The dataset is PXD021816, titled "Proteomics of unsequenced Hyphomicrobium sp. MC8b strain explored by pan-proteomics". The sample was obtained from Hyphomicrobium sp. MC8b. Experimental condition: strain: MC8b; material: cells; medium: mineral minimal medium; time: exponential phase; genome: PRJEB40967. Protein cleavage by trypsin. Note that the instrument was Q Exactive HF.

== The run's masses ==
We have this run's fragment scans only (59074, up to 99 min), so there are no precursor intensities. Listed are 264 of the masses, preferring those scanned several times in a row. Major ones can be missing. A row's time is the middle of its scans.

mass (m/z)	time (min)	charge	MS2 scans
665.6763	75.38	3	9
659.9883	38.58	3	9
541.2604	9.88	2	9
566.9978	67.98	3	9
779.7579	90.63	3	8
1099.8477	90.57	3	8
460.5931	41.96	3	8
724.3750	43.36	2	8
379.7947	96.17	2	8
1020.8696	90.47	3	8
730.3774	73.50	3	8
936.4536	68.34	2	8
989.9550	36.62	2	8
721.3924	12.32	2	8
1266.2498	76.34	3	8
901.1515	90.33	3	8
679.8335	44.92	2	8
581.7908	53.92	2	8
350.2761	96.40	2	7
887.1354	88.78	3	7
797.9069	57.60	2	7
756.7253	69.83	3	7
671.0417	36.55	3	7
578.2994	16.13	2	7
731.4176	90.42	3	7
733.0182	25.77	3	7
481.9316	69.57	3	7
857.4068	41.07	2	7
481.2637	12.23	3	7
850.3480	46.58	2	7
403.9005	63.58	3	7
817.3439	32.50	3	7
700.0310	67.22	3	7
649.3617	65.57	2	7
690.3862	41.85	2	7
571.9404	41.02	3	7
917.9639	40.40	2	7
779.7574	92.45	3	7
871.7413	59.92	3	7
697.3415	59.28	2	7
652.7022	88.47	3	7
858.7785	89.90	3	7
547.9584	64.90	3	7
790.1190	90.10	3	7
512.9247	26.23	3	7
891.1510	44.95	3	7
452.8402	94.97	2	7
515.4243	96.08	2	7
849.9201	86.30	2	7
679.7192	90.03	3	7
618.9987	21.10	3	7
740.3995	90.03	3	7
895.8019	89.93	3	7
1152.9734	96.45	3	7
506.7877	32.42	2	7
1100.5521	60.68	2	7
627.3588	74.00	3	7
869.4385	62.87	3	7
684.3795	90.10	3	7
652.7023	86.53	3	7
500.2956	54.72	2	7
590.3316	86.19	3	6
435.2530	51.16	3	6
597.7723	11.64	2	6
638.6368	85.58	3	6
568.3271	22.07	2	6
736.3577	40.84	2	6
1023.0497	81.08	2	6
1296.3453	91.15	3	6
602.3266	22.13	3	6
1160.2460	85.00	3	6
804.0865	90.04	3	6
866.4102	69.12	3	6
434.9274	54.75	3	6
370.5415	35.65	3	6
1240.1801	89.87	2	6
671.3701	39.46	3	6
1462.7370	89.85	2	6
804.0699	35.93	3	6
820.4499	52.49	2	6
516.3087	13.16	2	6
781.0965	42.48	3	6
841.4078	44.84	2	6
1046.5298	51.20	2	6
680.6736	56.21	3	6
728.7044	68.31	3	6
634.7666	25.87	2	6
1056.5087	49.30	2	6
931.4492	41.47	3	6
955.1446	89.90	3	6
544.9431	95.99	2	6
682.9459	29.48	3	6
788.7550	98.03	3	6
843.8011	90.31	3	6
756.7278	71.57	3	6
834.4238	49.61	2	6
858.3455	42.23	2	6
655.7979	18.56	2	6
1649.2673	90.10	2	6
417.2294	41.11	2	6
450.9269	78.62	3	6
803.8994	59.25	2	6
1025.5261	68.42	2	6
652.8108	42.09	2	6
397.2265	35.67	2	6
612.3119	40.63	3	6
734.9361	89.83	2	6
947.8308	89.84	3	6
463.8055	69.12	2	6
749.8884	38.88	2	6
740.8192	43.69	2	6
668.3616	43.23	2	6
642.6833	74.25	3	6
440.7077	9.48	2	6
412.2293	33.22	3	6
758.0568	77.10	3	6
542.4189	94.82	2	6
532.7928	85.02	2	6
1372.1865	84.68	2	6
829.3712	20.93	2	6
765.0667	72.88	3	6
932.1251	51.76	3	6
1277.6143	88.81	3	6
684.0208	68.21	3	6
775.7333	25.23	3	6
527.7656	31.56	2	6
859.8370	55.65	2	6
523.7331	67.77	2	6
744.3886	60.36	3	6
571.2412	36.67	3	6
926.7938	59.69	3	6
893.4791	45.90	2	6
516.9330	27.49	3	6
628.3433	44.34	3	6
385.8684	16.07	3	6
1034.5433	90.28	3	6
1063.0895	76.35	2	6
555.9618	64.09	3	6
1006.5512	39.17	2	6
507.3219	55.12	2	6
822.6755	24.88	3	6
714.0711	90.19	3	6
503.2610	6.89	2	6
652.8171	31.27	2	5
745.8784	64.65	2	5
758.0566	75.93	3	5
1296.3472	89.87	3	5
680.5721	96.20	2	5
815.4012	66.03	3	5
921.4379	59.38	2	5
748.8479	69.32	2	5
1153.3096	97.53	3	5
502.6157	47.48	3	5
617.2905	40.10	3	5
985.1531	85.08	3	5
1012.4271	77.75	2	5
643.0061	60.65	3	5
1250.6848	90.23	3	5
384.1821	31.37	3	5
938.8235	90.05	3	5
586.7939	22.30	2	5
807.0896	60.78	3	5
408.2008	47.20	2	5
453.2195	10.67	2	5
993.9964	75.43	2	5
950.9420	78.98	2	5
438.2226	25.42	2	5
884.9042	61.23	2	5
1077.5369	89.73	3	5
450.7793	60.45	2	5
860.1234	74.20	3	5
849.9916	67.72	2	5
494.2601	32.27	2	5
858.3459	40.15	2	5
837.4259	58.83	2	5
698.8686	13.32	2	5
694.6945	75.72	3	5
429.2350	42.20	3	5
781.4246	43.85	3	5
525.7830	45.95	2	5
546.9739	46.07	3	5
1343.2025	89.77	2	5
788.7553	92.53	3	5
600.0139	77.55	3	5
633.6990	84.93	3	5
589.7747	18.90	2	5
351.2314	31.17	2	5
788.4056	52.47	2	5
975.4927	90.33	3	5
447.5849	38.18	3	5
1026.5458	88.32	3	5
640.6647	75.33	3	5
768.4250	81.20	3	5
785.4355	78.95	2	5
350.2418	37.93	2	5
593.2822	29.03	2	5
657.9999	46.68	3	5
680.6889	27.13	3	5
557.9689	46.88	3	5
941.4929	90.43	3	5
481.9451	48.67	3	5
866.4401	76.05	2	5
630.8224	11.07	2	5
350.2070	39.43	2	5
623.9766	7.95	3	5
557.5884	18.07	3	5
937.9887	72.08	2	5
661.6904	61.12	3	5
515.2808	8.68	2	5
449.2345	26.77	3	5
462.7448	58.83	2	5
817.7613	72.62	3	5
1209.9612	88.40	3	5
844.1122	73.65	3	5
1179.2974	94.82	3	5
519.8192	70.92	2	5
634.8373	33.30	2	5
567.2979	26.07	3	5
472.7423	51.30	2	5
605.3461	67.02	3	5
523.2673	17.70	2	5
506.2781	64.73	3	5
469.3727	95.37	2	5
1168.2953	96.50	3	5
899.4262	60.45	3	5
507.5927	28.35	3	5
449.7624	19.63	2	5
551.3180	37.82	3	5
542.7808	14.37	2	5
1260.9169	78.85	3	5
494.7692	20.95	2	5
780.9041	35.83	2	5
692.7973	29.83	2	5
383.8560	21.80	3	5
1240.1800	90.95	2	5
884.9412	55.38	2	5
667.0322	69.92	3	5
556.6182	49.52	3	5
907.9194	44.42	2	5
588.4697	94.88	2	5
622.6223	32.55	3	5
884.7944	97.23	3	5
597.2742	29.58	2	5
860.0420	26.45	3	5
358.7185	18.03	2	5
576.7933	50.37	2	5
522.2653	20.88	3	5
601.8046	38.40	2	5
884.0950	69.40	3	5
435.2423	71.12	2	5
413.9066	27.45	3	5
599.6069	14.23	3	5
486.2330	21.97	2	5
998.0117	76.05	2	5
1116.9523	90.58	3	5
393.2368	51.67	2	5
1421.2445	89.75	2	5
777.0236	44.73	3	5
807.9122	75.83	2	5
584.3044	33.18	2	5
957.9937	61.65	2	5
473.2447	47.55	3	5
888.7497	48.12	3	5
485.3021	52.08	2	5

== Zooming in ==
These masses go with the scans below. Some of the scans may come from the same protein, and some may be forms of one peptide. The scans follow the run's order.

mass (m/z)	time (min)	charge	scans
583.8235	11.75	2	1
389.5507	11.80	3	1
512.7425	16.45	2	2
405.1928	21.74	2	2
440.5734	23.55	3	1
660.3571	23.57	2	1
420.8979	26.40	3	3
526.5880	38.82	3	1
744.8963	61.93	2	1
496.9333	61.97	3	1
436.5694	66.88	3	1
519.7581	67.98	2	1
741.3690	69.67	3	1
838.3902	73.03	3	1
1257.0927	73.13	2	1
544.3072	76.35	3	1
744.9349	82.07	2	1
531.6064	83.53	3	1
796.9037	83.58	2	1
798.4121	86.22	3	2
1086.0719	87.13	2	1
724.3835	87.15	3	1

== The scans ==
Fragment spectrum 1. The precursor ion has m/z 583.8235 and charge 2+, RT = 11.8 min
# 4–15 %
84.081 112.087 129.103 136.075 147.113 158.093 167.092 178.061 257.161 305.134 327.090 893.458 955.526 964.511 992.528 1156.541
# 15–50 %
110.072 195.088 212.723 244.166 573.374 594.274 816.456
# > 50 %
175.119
Sequences that fit:
* GHRQDLSVVR (0.99)
Protein: Large ribosomal subunit protein bL21 (rplU, A0A1I7MTP4, Hyphomicrobium facile)
Marked peaks:
110.072  imm H
112.087  imm R-17
158.093  y1-17
167.092  a2
175.119  y1
195.088  b2
257.161  y2-17
573.374  y5
594.274  b5
816.456  y7
893.458  b8
955.526  y8-17
992.528  b9

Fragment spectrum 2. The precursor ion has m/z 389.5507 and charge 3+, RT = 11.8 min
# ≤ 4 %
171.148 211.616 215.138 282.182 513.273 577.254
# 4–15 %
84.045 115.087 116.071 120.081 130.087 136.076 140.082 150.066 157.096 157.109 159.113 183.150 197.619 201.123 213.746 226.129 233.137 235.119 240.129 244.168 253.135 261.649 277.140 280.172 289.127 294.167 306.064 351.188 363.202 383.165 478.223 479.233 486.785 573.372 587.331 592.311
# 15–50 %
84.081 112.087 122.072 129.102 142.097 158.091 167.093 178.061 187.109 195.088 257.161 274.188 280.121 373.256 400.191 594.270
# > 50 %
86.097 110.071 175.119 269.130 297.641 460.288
Same neutral mass as scan 1, at another charge and at about the same time. Recurring here: scan 1's b2, b5, y1 and y5.
Sequences that fit:
* GHRQDLSVVR (0.99)
Protein: Large ribosomal subunit protein bL21 (rplU, A0A1I7MTP4, Hyphomicrobium facile)
Marked peaks:
84.045  imm Q-17
86.097  imm L/I
110.071  imm H
112.087  imm R-17
157.109  y1-18
158.091  y1-17
159.113  SV-28 internal
167.093  a2
175.119  y1
187.109  SV internal
195.088  b2
201.123  LS internal
240.129  b4^2
257.161  y2-17
274.188  y2
289.127  b5-17^2
294.167  HR internal
297.641  b5^2
351.188  b3
373.256  y3
400.191  RQD internal
460.288  y4
486.785  y8^2
573.372  y5
577.254  b5-17
594.270  b5

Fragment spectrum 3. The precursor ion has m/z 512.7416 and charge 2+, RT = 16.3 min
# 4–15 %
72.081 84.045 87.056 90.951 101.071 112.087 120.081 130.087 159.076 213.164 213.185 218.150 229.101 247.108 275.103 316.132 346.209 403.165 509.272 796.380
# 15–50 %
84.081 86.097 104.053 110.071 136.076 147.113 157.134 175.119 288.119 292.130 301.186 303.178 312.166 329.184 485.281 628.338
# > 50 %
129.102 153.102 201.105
Sequences that fit: no confident match

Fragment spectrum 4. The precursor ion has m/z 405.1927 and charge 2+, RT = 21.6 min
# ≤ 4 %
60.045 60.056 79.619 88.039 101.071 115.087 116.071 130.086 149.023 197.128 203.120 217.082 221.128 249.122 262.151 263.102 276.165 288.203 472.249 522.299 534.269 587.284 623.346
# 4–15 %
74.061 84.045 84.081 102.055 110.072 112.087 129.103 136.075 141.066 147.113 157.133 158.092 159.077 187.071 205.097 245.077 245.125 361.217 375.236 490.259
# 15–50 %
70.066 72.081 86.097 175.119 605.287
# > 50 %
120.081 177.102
Sequences that fit: no peptide assigned

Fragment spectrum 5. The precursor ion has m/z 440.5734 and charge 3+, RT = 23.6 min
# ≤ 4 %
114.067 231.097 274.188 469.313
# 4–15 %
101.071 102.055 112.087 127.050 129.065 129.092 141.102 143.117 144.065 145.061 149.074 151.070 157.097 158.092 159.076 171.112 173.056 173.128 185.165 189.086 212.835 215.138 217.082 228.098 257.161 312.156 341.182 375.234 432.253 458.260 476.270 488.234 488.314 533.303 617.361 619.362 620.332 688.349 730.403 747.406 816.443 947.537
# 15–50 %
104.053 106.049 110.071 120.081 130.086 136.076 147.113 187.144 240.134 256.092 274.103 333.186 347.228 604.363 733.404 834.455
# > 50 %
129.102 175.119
Sequences that fit:
* VGDTLTEKESLK (0.99)
Protein: Peptide chain release factor 3 (prfC, A0A1I7NT30, Hyphomicrobium facile)
Marked peaks:
102.055  imm E
129.102  a2
130.086  y1-17
147.113  y1
157.097  b2
256.092  GDT-18 internal
274.103  GDT internal
347.228  y3
458.260  y4-18
476.270  y4
488.234  TEKE internal
604.363  y5
733.404  y6
816.443  y7-18
834.455  y7
947.537  y8

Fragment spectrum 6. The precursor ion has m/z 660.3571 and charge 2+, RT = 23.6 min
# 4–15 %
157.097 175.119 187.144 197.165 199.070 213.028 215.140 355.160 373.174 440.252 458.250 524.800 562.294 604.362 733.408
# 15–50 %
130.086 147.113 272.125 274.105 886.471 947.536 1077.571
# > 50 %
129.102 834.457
Same neutral mass as scan 5, in a different charge state and at about the same time. The peaks in common include that scan's b2, y1, y5, y6, y7 and y8.
Sequences that fit:
* VGDTLTEKESLK (0.99)
Protein: Peptide chain release factor 3 (prfC, A0A1I7NT30, Hyphomicrobium facile)
Marked peaks:
129.102  a2
130.086  y1-17
147.113  y1
157.097  b2
187.144  TL-28 internal
215.140  TL internal
272.125  b3
274.105  GDT internal
355.160  b4-18
373.174  b4
524.800  y9^2
604.362  y5
733.408  y6
834.457  y7
947.536  y8

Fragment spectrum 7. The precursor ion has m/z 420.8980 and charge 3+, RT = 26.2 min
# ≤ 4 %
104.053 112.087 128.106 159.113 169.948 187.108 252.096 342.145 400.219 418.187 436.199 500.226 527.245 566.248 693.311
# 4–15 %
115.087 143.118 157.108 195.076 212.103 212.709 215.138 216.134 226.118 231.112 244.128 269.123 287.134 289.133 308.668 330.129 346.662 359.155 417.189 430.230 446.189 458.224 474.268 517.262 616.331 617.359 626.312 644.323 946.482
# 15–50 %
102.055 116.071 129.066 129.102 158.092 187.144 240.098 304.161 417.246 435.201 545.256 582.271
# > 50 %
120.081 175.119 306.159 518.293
Sequences that fit:
* VSKDDVVTIER (0.99)
Protein: Large ribosomal subunit protein bL21 (rplU, A0A1I7MTP4, Hyphomicrobium facile)
Marked peaks:
102.055  imm E
112.087  imm R-17
157.108  y1-18
158.092  y1-17
159.113  a2
175.119  y1
187.108  b2
287.134  y2-17
304.161  y2
330.129  DDV internal
359.155  KDD internal
400.219  y3-17
417.246  y3
430.230  b4
446.189  SKDD internal
458.224  KDDV internal
517.262  a5
518.293  y4
527.245  b5-18
545.256  b5
616.331  a6
617.359  y5
626.312  b6-18
644.323  b6
946.482  y8

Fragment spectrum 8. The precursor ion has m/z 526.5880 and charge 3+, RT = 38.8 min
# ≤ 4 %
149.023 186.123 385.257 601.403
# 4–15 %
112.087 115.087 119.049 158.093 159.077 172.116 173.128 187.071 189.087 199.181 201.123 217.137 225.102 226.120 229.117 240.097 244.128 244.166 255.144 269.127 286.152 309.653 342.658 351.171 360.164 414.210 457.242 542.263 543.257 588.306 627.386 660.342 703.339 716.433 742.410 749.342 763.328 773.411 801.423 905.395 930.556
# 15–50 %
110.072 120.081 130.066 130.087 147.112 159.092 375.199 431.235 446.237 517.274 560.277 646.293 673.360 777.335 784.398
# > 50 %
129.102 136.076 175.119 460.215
Sequences that fit:
* TRSDWMQIEQQR (0.99)
Protein: Peptide chain release factor 3 (prfC, A0A1I7NT30, Hyphomicrobium facile)
Marked peaks:
112.087  imm R-17
158.093  y1-17
159.092  imm W
175.119  y1
286.152  y2-17
414.210  y3-17
431.235  y3
460.215  b4
542.263  y4-18
543.257  y4-17
560.277  y4
646.293  b5
673.360  y5
749.342  a6
777.335  b6
784.398  y6-17
801.423  y6
905.395  b7

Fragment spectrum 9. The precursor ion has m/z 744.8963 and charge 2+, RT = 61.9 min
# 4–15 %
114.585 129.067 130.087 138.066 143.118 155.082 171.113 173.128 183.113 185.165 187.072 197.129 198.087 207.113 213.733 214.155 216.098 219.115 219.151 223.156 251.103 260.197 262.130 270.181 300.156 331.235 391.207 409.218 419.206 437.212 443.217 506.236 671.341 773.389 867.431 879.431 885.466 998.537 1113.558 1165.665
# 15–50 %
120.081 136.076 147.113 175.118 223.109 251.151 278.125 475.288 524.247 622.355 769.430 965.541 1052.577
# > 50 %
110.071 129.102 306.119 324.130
Sequences that fit:
* EGHLSPVFFGSALK (0.99)
Protein: Peptide chain release factor 3 (prfC, A0A1I7NT30, Hyphomicrobium facile)
Marked peaks:
110.071  imm H
120.081  imm F
129.102  y1-18
130.087  y1-17
147.113  y1
187.072  b2
197.129  PV internal
198.087  GSA-18 internal
216.098  GSA internal
223.156  HL-28 internal
251.151  HL internal
260.197  y2
306.119  b3-18
324.130  b3
331.235  y3
409.218  a4
419.206  b4-18
437.212  b4
475.288  y5
506.236  b5-18
524.247  b5
622.355  y6
769.430  y7
867.431  b8
965.541  y9
1052.577  y10
1165.665  y11

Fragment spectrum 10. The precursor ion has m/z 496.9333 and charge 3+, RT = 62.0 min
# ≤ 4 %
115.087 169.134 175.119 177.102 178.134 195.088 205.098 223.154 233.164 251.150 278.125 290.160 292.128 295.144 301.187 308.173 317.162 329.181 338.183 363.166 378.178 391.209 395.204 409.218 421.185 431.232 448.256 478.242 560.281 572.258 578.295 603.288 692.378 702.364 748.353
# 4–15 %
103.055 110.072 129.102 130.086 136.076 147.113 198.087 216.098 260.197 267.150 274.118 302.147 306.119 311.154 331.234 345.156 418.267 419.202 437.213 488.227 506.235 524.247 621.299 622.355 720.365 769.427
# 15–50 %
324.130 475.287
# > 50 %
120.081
Same neutral mass as scan 9, in a different charge state and at about the same time. Shared peaks include scan 9's b4, b5, y1, y2, y3, y5, y6 and y7.
Sequences that fit:
* EGHLSPVFFGSALK (0.99)
Protein: Peptide chain release factor 3 (prfC, A0A1I7NT30, Hyphomicrobium facile)
Marked peaks:
110.072  imm H
120.081  imm F
129.102  y1-18
130.086  y1-17
147.113  y1
177.102  FG-28 internal
195.088  GH internal
198.087  GSA-18 internal
205.098  FG internal
216.098  GSA internal
223.154  HL-28 internal
251.150  HL internal
260.197  y2
267.150  FF-28 internal
274.118  FGS-18 internal
292.128  FGS internal
295.144  FF internal
302.147  b6-18^2
306.119  b3-18
308.173  GHL internal
311.154  b6^2
324.130  b3
329.181  GSAL internal
331.234  y3
338.183  HLS internal
363.166  FGSA internal
395.204  GHLS internal
409.218  a4
418.267  y4
419.202  b4-18
431.232  SPVF internal
437.213  b4
475.287  y5
506.235  b5-18
524.247  b5
603.288  b6-18
621.299  b6
622.355  y6
720.365  b7
769.427  y7

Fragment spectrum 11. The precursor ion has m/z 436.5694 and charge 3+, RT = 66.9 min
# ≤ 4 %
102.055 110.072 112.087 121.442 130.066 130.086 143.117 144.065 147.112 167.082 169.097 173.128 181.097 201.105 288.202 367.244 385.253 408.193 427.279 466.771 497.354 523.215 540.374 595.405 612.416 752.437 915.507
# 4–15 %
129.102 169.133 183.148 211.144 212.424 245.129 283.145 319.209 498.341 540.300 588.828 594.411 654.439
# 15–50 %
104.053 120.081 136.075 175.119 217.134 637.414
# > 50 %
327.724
Sequences that fit:
* MPFYDPLRLR (0.99)
Protein: Aminomethyltransferase (SAMN04488557_1892, A0A1I7NF10, Hyphomicrobium facile)
Marked peaks:
104.053  imm M
112.087  imm R-17
120.081  imm F
136.075  imm Y
175.119  y1
183.148  PL-28 internal
201.105  a2
211.144  PL internal
217.134  PF-28 internal
245.129  PF internal
288.202  y2
319.209  y5-17^2
327.724  y5^2
367.244  PLR internal
408.193  PFY internal
427.279  y3-17
466.771  y7^2
523.215  PFYD internal
540.300  y8^2
588.828  y9^2
637.414  y5-17
654.439  y5
752.437  y6-17
915.507  y7-17

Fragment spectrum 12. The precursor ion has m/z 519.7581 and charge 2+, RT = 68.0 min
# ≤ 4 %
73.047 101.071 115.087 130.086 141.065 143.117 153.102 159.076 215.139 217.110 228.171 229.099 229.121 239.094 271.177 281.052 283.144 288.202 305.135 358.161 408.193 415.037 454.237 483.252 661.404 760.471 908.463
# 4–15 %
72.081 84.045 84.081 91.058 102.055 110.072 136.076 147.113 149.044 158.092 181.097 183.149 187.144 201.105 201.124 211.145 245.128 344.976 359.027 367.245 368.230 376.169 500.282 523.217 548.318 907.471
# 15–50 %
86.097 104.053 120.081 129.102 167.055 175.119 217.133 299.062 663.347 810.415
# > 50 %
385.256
Relative to scan 11, this peptide measures about 269.18 Da lighter. Shared peaks include scan 11's y1 and y2. Moved by the same mass, divided by the ion's charge: scan 11's y5 to 385.256 (y3 here), y9^2 to 454.237 (y7^2 here).
Sequences that fit:
* MPFYDPLR (0.99)
Protein: Aminomethyltransferase (SAMN04488557_1892, A0A1I7NF10, Hyphomicrobium facile)
Marked peaks:
86.097  imm L/I
104.053  imm M
120.081  imm F
136.076  imm Y
158.092  y1-17
175.119  y1
183.149  PL-28 internal
201.105  a2
211.145  PL internal
217.133  PF-28 internal
229.099  b2
245.128  PF internal
271.177  y2-17
288.202  y2
358.161  b3-18
367.245  y3-18
368.230  y3-17
376.169  b3
385.256  y3
408.193  PFY internal
454.237  y7^2
483.252  y4-17
500.282  y4
523.217  PFYD internal
663.347  y5
810.415  y6
907.471  y7

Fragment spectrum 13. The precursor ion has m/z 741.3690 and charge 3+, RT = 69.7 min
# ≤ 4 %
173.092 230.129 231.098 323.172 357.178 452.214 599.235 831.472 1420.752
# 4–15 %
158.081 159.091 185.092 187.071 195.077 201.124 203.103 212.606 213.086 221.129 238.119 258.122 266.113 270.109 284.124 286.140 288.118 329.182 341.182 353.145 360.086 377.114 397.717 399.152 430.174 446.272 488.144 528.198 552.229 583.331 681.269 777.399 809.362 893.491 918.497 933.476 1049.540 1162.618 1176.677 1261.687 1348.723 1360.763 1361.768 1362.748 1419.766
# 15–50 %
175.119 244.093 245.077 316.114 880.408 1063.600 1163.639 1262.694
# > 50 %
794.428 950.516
Sequences that fit:
* ETADEAWAGDIIGVPNHGTLR (0.99)
Protein: Peptide chain release factor 3 (prfC, A0A1I7NT30, Hyphomicrobium facile)
Marked peaks:
159.091  imm W
173.092  TA internal
175.119  y1
187.071  AD internal
203.103  a2
213.086  b2-18
230.129  AW-28 internal
231.098  b2
244.093  AGD internal
245.077  DE internal
258.122  AW internal
270.109  TAD-18 internal
284.124  b3-18
286.140  GDI internal
288.118  TAD internal
316.114  ADE internal
357.178  AGDI internal
397.717  y7^2
399.152  b4-18
430.174  WAGD internal
446.272  y4
528.198  b5-18
583.331  y5
599.235  b6-18
777.399  y7-17
794.428  y7
880.408  b17-17^2
893.491  y8
950.516  y9
1063.600  y10
1176.677  y11
1348.723  y13
1419.766  y14

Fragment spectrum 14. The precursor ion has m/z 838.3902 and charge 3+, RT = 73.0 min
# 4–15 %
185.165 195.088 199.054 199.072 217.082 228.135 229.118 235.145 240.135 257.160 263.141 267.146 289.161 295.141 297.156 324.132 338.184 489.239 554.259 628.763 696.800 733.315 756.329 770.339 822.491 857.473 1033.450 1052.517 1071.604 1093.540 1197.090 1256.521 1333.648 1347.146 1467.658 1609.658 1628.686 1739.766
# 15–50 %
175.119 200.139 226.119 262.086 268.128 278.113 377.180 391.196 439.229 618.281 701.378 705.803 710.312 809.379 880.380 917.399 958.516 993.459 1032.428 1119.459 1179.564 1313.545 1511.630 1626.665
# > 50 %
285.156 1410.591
Sequences that fit:
* NGIVYNLLDTPGHSDFSEDTYR (0.99)
Protein: a variant or close relative of Peptide chain release factor 3 (prfC, A0A1I7NT30, Hyphomicrobium facile)
Marked peaks:
175.119  y1
195.088  GH internal
199.072  DT-18 internal
200.139  NL-28 internal
217.082  DT internal
228.135  NL internal
229.118  LD internal
235.145  VY-28 internal
257.160  a3
263.141  VY internal
267.146  b3-18
268.128  b3-17
278.113  YN internal
285.156  b3
338.184  y2
377.180  VYN internal
391.196  YNL internal
439.229  y3
554.259  y4
628.763  y10^2
696.800  y12-18^2
705.803  y12^2
756.329  y13^2
770.339  y6
917.399  y7
1032.428  y8
1119.459  y9
1256.521  y10
1313.545  y11
1410.591  y12
1511.630  y13
1609.658  y14-17
1626.665  y14
1739.766  y15

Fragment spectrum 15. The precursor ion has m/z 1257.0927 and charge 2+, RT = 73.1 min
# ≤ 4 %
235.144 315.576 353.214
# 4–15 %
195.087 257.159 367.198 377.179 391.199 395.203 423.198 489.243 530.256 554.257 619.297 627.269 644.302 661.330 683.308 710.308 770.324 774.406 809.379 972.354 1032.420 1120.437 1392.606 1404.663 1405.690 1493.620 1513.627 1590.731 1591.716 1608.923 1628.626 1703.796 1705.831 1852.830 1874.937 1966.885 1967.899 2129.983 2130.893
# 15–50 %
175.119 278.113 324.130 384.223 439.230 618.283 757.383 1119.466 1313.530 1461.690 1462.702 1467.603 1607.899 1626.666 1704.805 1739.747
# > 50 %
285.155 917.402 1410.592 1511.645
The same neutral mass as scan 14, at another charge and at about the same time. The peaks in common include scan 14's y7, y8, y9, y11, y12, y13, y14 and y15.
Sequences that fit:
* NGIVYNLLDTPGHSDFSEDTYR (0.90)
Protein: a variant or close relative of Peptide chain release factor 3 (prfC, A0A1I7NT30, Hyphomicrobium facile)
Marked peaks:
175.119  y1
195.087  GH internal
257.159  a3
278.113  YN internal
285.155  b3
367.198  b4-17
377.179  VYN internal
384.223  b4
391.199  YNL internal
439.230  y3
530.256  b5-17
554.257  y4
644.302  b6-17
661.330  b6
683.308  y5
757.383  b7-17
770.324  y6
774.406  b7
917.402  y7
1032.420  y8
1119.466  y9
1313.530  y11
1410.592  y12
1493.620  y13-18
1511.645  y13
1626.666  y14
1739.747  y15
1852.830  y16
1966.885  y17
1967.899  y17 isotope

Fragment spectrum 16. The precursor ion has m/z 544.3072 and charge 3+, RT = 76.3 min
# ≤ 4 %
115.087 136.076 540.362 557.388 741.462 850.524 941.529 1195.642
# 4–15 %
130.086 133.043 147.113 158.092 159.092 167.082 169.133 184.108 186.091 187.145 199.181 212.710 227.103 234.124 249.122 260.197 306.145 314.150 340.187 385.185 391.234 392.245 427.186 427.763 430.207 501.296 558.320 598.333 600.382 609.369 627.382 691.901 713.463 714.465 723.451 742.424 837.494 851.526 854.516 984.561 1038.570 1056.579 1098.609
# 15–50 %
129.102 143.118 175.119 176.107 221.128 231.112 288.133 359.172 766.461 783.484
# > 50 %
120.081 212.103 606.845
Sequences that fit:
* FTGIPNFAPELLRR (0.99)
Protein: Peptide chain release factor 3 (prfC, A0A1I7NT30, Hyphomicrobium facile)
Marked peaks:
120.081  imm F
158.092  y1-17
175.119  y1
184.108  PN-28 internal
212.103  PN internal
221.128  a2
227.103  PE internal
231.112  b2-18
249.122  b2
288.133  b3-18
306.145  b3
340.187  PEL internal
359.172  PNF internal
392.245  y6^2
427.763  y7^2
430.207  PNFA internal
501.296  y8^2
540.362  y4-17
557.388  y4
558.320  y9^2
598.333  y10-17^2
606.845  y10^2
609.369  PELLR internal
691.901  y12^2
742.424  y13^2
766.461  y6-17
783.484  y6
837.494  y7-17
854.516  y7
984.561  y8-17
1098.609  y9-17
1195.642  y10-17

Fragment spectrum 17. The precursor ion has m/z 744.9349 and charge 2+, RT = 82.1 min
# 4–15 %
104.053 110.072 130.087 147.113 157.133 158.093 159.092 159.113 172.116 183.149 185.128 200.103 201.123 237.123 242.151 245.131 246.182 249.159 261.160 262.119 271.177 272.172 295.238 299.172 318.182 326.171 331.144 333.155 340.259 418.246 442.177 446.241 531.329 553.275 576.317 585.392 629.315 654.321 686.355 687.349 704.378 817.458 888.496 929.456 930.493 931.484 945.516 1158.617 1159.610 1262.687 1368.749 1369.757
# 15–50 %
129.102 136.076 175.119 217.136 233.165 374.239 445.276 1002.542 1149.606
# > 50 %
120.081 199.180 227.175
Sequences that fit:
* LLLFGGAIQMAGAVK (0.99)
Protein: Peptide chain release factor 3 (prfC, A0A1I7NT30, Hyphomicrobium facile)
Marked peaks:
104.053  imm M
120.081  imm F
129.102  y1-18
130.087  y1-17
147.113  y1
157.133  AI-28 internal
185.128  AI internal
199.180  a2
200.103  AGA internal
227.175  b2
233.165  LF-28 internal
242.151  IQ internal
246.182  y2
261.160  LF internal
262.119  FGG internal
299.172  GGAI internal
318.182  LFG internal
331.144  QMA internal
333.155  FGGA internal
340.259  b3
374.239  y4
445.276  y5
576.317  y6
687.349  y7-17
704.378  y7
817.458  y8
888.496  y9
945.516  y10
1002.542  y11
1149.606  y12
1262.687  y13

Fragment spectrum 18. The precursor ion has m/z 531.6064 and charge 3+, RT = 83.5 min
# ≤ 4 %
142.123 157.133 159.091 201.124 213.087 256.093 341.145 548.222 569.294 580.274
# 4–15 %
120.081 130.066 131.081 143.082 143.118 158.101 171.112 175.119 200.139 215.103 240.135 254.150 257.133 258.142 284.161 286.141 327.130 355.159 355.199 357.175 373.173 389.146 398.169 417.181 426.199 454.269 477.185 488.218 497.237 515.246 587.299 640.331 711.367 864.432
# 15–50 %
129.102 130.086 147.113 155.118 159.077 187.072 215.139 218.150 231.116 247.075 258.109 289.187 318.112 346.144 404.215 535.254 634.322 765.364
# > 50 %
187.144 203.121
Sequences that fit:
* TLSAVDAAVMVMDAAK (0.99)
Protein: Peptide chain release factor 3 (prfC, A0A1I7NT30, Hyphomicrobium facile)
Marked peaks:
129.102  y1-18
130.086  y1-17
131.081  SA-28 internal
143.082  AA internal
143.118  AV-28 internal
147.113  y1
159.077  SA internal
171.112  AV internal
187.072  DA internal
187.144  a2
200.139  y2-18
201.124  y2-17
203.121  VM-28 internal
215.103  VD internal
215.139  b2
218.150  y2
231.116  VM internal
247.075  MD internal
258.109  DAA internal
284.161  b3-18
286.141  AVD internal
289.187  y3
318.112  MDA internal
346.144  VMD internal
355.199  b4-18
357.175  AVDA internal
373.173  SAVD internal
389.146  MDAA internal
404.215  y4
417.181  VMDA internal
454.269  b5-18
477.185  MVMD internal
535.254  y5
569.294  b6-18
587.299  b6
634.322  y6
640.331  b7-18
711.367  b8-18
765.364  y7
864.432  y8

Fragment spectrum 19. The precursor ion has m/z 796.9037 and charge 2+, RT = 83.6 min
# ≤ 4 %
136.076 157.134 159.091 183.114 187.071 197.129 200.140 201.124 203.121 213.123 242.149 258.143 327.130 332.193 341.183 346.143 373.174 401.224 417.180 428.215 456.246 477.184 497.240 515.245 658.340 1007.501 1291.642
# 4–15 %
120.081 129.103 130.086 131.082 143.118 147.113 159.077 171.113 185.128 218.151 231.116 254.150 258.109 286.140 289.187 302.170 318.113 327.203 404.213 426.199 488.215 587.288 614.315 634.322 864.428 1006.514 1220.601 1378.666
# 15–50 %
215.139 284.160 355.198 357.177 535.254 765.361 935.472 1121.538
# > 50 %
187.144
Same neutral mass as scan 18, in a different charge state and at about the same time. Recurring here: that scan's y1, y2, y3, y4, y5, y6, y7 and y8.
Sequences that fit:
* TLSAVDAAVMVMDAAK (0.99)
Protein: Peptide chain release factor 3 (prfC, A0A1I7NT30, Hyphomicrobium facile)
Marked peaks:
129.103  y1-18
130.086  y1-17
131.082  SA-28 internal
143.118  AV-28 internal
147.113  y1
159.077  SA internal
171.113  AV internal
187.071  DA internal
187.144  a2
197.129  b2-18
200.140  y2-18
201.124  y2-17
203.121  VM-28 internal
215.139  b2
218.151  y2
231.116  VM internal
242.149  AAV internal
258.109  DAA internal
258.143  SAV internal
284.160  b3-18
286.140  AVD internal
289.187  y3
302.170  b3
318.113  MDA internal
346.143  VMD internal
355.198  b4-18
357.177  AVDA internal
373.174  SAVD internal
401.224  AVMV internal
404.213  y4
417.180  VMDA internal
477.184  MVMD internal
535.254  y5
634.322  y6
658.340  b7
765.361  y7
864.428  y8
935.472  y9
1006.514  y10
1121.538  y11
1220.601  y12
1291.642  y13
1378.666  y14

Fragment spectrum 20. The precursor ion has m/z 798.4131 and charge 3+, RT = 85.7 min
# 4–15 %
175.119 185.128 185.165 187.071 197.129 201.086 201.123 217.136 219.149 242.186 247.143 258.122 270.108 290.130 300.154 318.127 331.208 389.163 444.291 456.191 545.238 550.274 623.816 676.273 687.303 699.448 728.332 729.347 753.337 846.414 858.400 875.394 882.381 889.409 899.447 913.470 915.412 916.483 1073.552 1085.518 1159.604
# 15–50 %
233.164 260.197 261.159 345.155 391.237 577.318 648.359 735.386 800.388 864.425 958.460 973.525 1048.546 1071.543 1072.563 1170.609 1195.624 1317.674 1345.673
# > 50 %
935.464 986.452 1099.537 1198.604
Sequences that fit:
* GEIATDRDGALVFLAESAWMLK (0.99)
Protein: a variant or close relative of Peptide chain release factor 3 (prfC, A0A1I7NT30, Hyphomicrobium facile)
Marked peaks:
185.128  IA internal
187.071  b2
201.086  AE internal
219.149  VF-28 internal
233.164  FL-28 internal
242.186  y2-18
247.143  VF internal
258.122  AW internal
260.197  y2
261.159  FL internal
290.130  WM-28 internal
300.154  b3
318.127  WM internal
345.155  SAW internal
389.163  AWM internal
391.237  y3
550.274  b11^2
577.318  y4
648.359  y5
735.386  y6
846.414  y7-18
858.400  b8
864.425  y7
915.412  b9
935.464  y8
958.460  a10
986.452  b10
1048.546  y9
1071.543  a11
1099.537  b11
1159.604  y21-18^2
1170.609  a12
1195.624  y10
1198.604  b12
1317.674  a13
1345.673  b13

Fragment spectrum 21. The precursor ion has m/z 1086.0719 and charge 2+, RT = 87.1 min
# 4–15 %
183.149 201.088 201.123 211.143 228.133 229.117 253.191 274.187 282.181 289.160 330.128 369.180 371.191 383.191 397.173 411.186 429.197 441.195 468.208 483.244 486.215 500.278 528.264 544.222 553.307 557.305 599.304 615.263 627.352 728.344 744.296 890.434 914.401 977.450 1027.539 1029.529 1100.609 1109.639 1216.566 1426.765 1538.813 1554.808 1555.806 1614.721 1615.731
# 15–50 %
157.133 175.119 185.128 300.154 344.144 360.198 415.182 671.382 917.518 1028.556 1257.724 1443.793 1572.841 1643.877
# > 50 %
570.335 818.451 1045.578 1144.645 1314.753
Sequences that fit:
* ALDDLAEEGIVQVFTPIAGGR (0.99)
Protein: Peptide chain release factor 3 (prfC, A0A1I7NT30, Hyphomicrobium facile)
Marked peaks:
157.133  a2
175.119  y1
183.149  PI-28 internal
185.128  b2
201.088  AE internal
201.123  LD-28 internal
211.143  PI internal
228.133  VQ internal
229.117  LD internal
282.181  PIA internal
289.160  y3
300.154  b3
330.128  AEE internal
344.144  LDD internal
360.198  y4
397.173  b4-18
415.182  b4
429.197  DLAE internal
528.264  b5
553.307  y6-17
570.335  y6
599.304  b6
671.382  y7
728.344  b7
818.451  y8
914.401  b9
917.518  y9
1028.556  y10-17
1045.578  y10
1144.645  y11
1257.724  y12
1314.753  y13
1426.765  y14-17
1443.793  y14
1555.806  y15-17
1572.841  y15
1643.877  y16

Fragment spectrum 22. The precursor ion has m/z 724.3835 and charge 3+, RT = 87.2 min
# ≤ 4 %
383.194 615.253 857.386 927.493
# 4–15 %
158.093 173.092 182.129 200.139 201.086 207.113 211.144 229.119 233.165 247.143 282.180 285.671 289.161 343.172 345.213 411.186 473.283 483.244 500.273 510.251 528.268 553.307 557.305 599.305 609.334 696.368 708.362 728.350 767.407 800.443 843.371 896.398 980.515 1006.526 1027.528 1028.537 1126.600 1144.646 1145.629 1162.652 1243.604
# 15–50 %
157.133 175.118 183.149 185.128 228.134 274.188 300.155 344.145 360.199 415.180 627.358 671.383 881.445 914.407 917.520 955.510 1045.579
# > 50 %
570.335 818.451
Same neutral mass as scan 21, in a different charge state and at about the same time. The peaks in common include scan 21's y3, y4, y6, y7, y8, y9, y10 and y11.
Sequences that fit:
* ALDDLAEEGIVQVFTPIAGGR (0.99)
Protein: Peptide chain release factor 3 (prfC, A0A1I7NT30, Hyphomicrobium facile)
Marked peaks:
157.133  a2
158.093  y1-17
173.092  AE-28 internal
175.118  y1
183.149  PI-28 internal
185.128  b2
200.139  VQ-28 internal
201.086  AE internal
211.144  PI internal
228.134  VQ internal
229.119  LD internal
247.143  VF internal
282.180  PIA internal
285.671  y6^2
289.161  y3
300.155  b3
343.172  y4-17
344.145  LDD internal
360.199  y4
415.180  b4
473.283  y5
500.273  a5
510.251  b5-18
528.268  b5
553.307  y6-17
570.335  y6
599.305  b6
671.383  y7
728.350  b7
800.443  y8-18
818.451  y8
857.386  b8
896.398  b9-18
914.407  b9
917.520  y9
927.493  y18-18^2
1045.579  y10
1144.646  y11

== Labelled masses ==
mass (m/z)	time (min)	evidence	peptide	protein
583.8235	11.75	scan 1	GHRQDLSVVR	rplU
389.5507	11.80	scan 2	GHRQDLSVVR	rplU
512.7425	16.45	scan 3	unassigned	-
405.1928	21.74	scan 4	unassigned	-
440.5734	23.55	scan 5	VGDTLTEKESLK	prfC
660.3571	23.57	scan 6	VGDTLTEKESLK	prfC
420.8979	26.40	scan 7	VSKDDVVTIER	rplU
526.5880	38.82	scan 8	TRSDWMQIEQQR	prfC
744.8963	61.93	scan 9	EGHLSPVFFGSALK	prfC
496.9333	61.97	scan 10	EGHLSPVFFGSALK	prfC
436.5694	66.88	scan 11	MPFYDPLRLR	Aminomethyltransferase (A0A1I7NF10)
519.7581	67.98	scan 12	MPFYDPLR	Aminomethyltransferase (A0A1I7NF10)
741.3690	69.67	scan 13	ETADEAWAGDIIGVPNHGTLR	prfC
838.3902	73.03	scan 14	NGIVYNLLDTPGHSDFSEDTYR	a variant or close relative of prfC
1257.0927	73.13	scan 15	NGIVYNLLDTPGHSDFSEDTYR	a variant or close relative of prfC
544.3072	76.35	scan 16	FTGIPNFAPELLRR	prfC
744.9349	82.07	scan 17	LLLFGGAIQMAGAVK	prfC
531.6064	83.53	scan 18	TLSAVDAAVMVMDAAK	prfC
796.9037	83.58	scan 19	TLSAVDAAVMVMDAAK	prfC
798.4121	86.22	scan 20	GEIATDRDGALVFLAESAWMLK	a variant or close relative of prfC
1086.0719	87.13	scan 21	ALDDLAEEGIVQVFTPIAGGR	prfC
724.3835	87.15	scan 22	ALDDLAEEGIVQVFTPIAGGR	prfC

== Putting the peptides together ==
- Scans 1, 2 and 7: 2 peptides of Large ribosomal subunit protein bL21 (rplU, A0A1I7MTP4, Hyphomicrobium facile). These scans cover residues 14-24 and 88-97 of its 104 residues.
- Scans 5, 6, 8, 9, 10, 13, 14, 15, 16, 17, 18, 19, 20, 21 and 22: 10 peptides of Peptide chain release factor 3 (prfC, A0A1I7NT30, Hyphomicrobium facile) or of its close relatives.
- Scans 11 and 12: 2 peptides of Aminomethyltransferase (SAMN04488557_1892, A0A1I7NF10, Hyphomicrobium facile). These scans cover residues 359-368 of its 375 residues.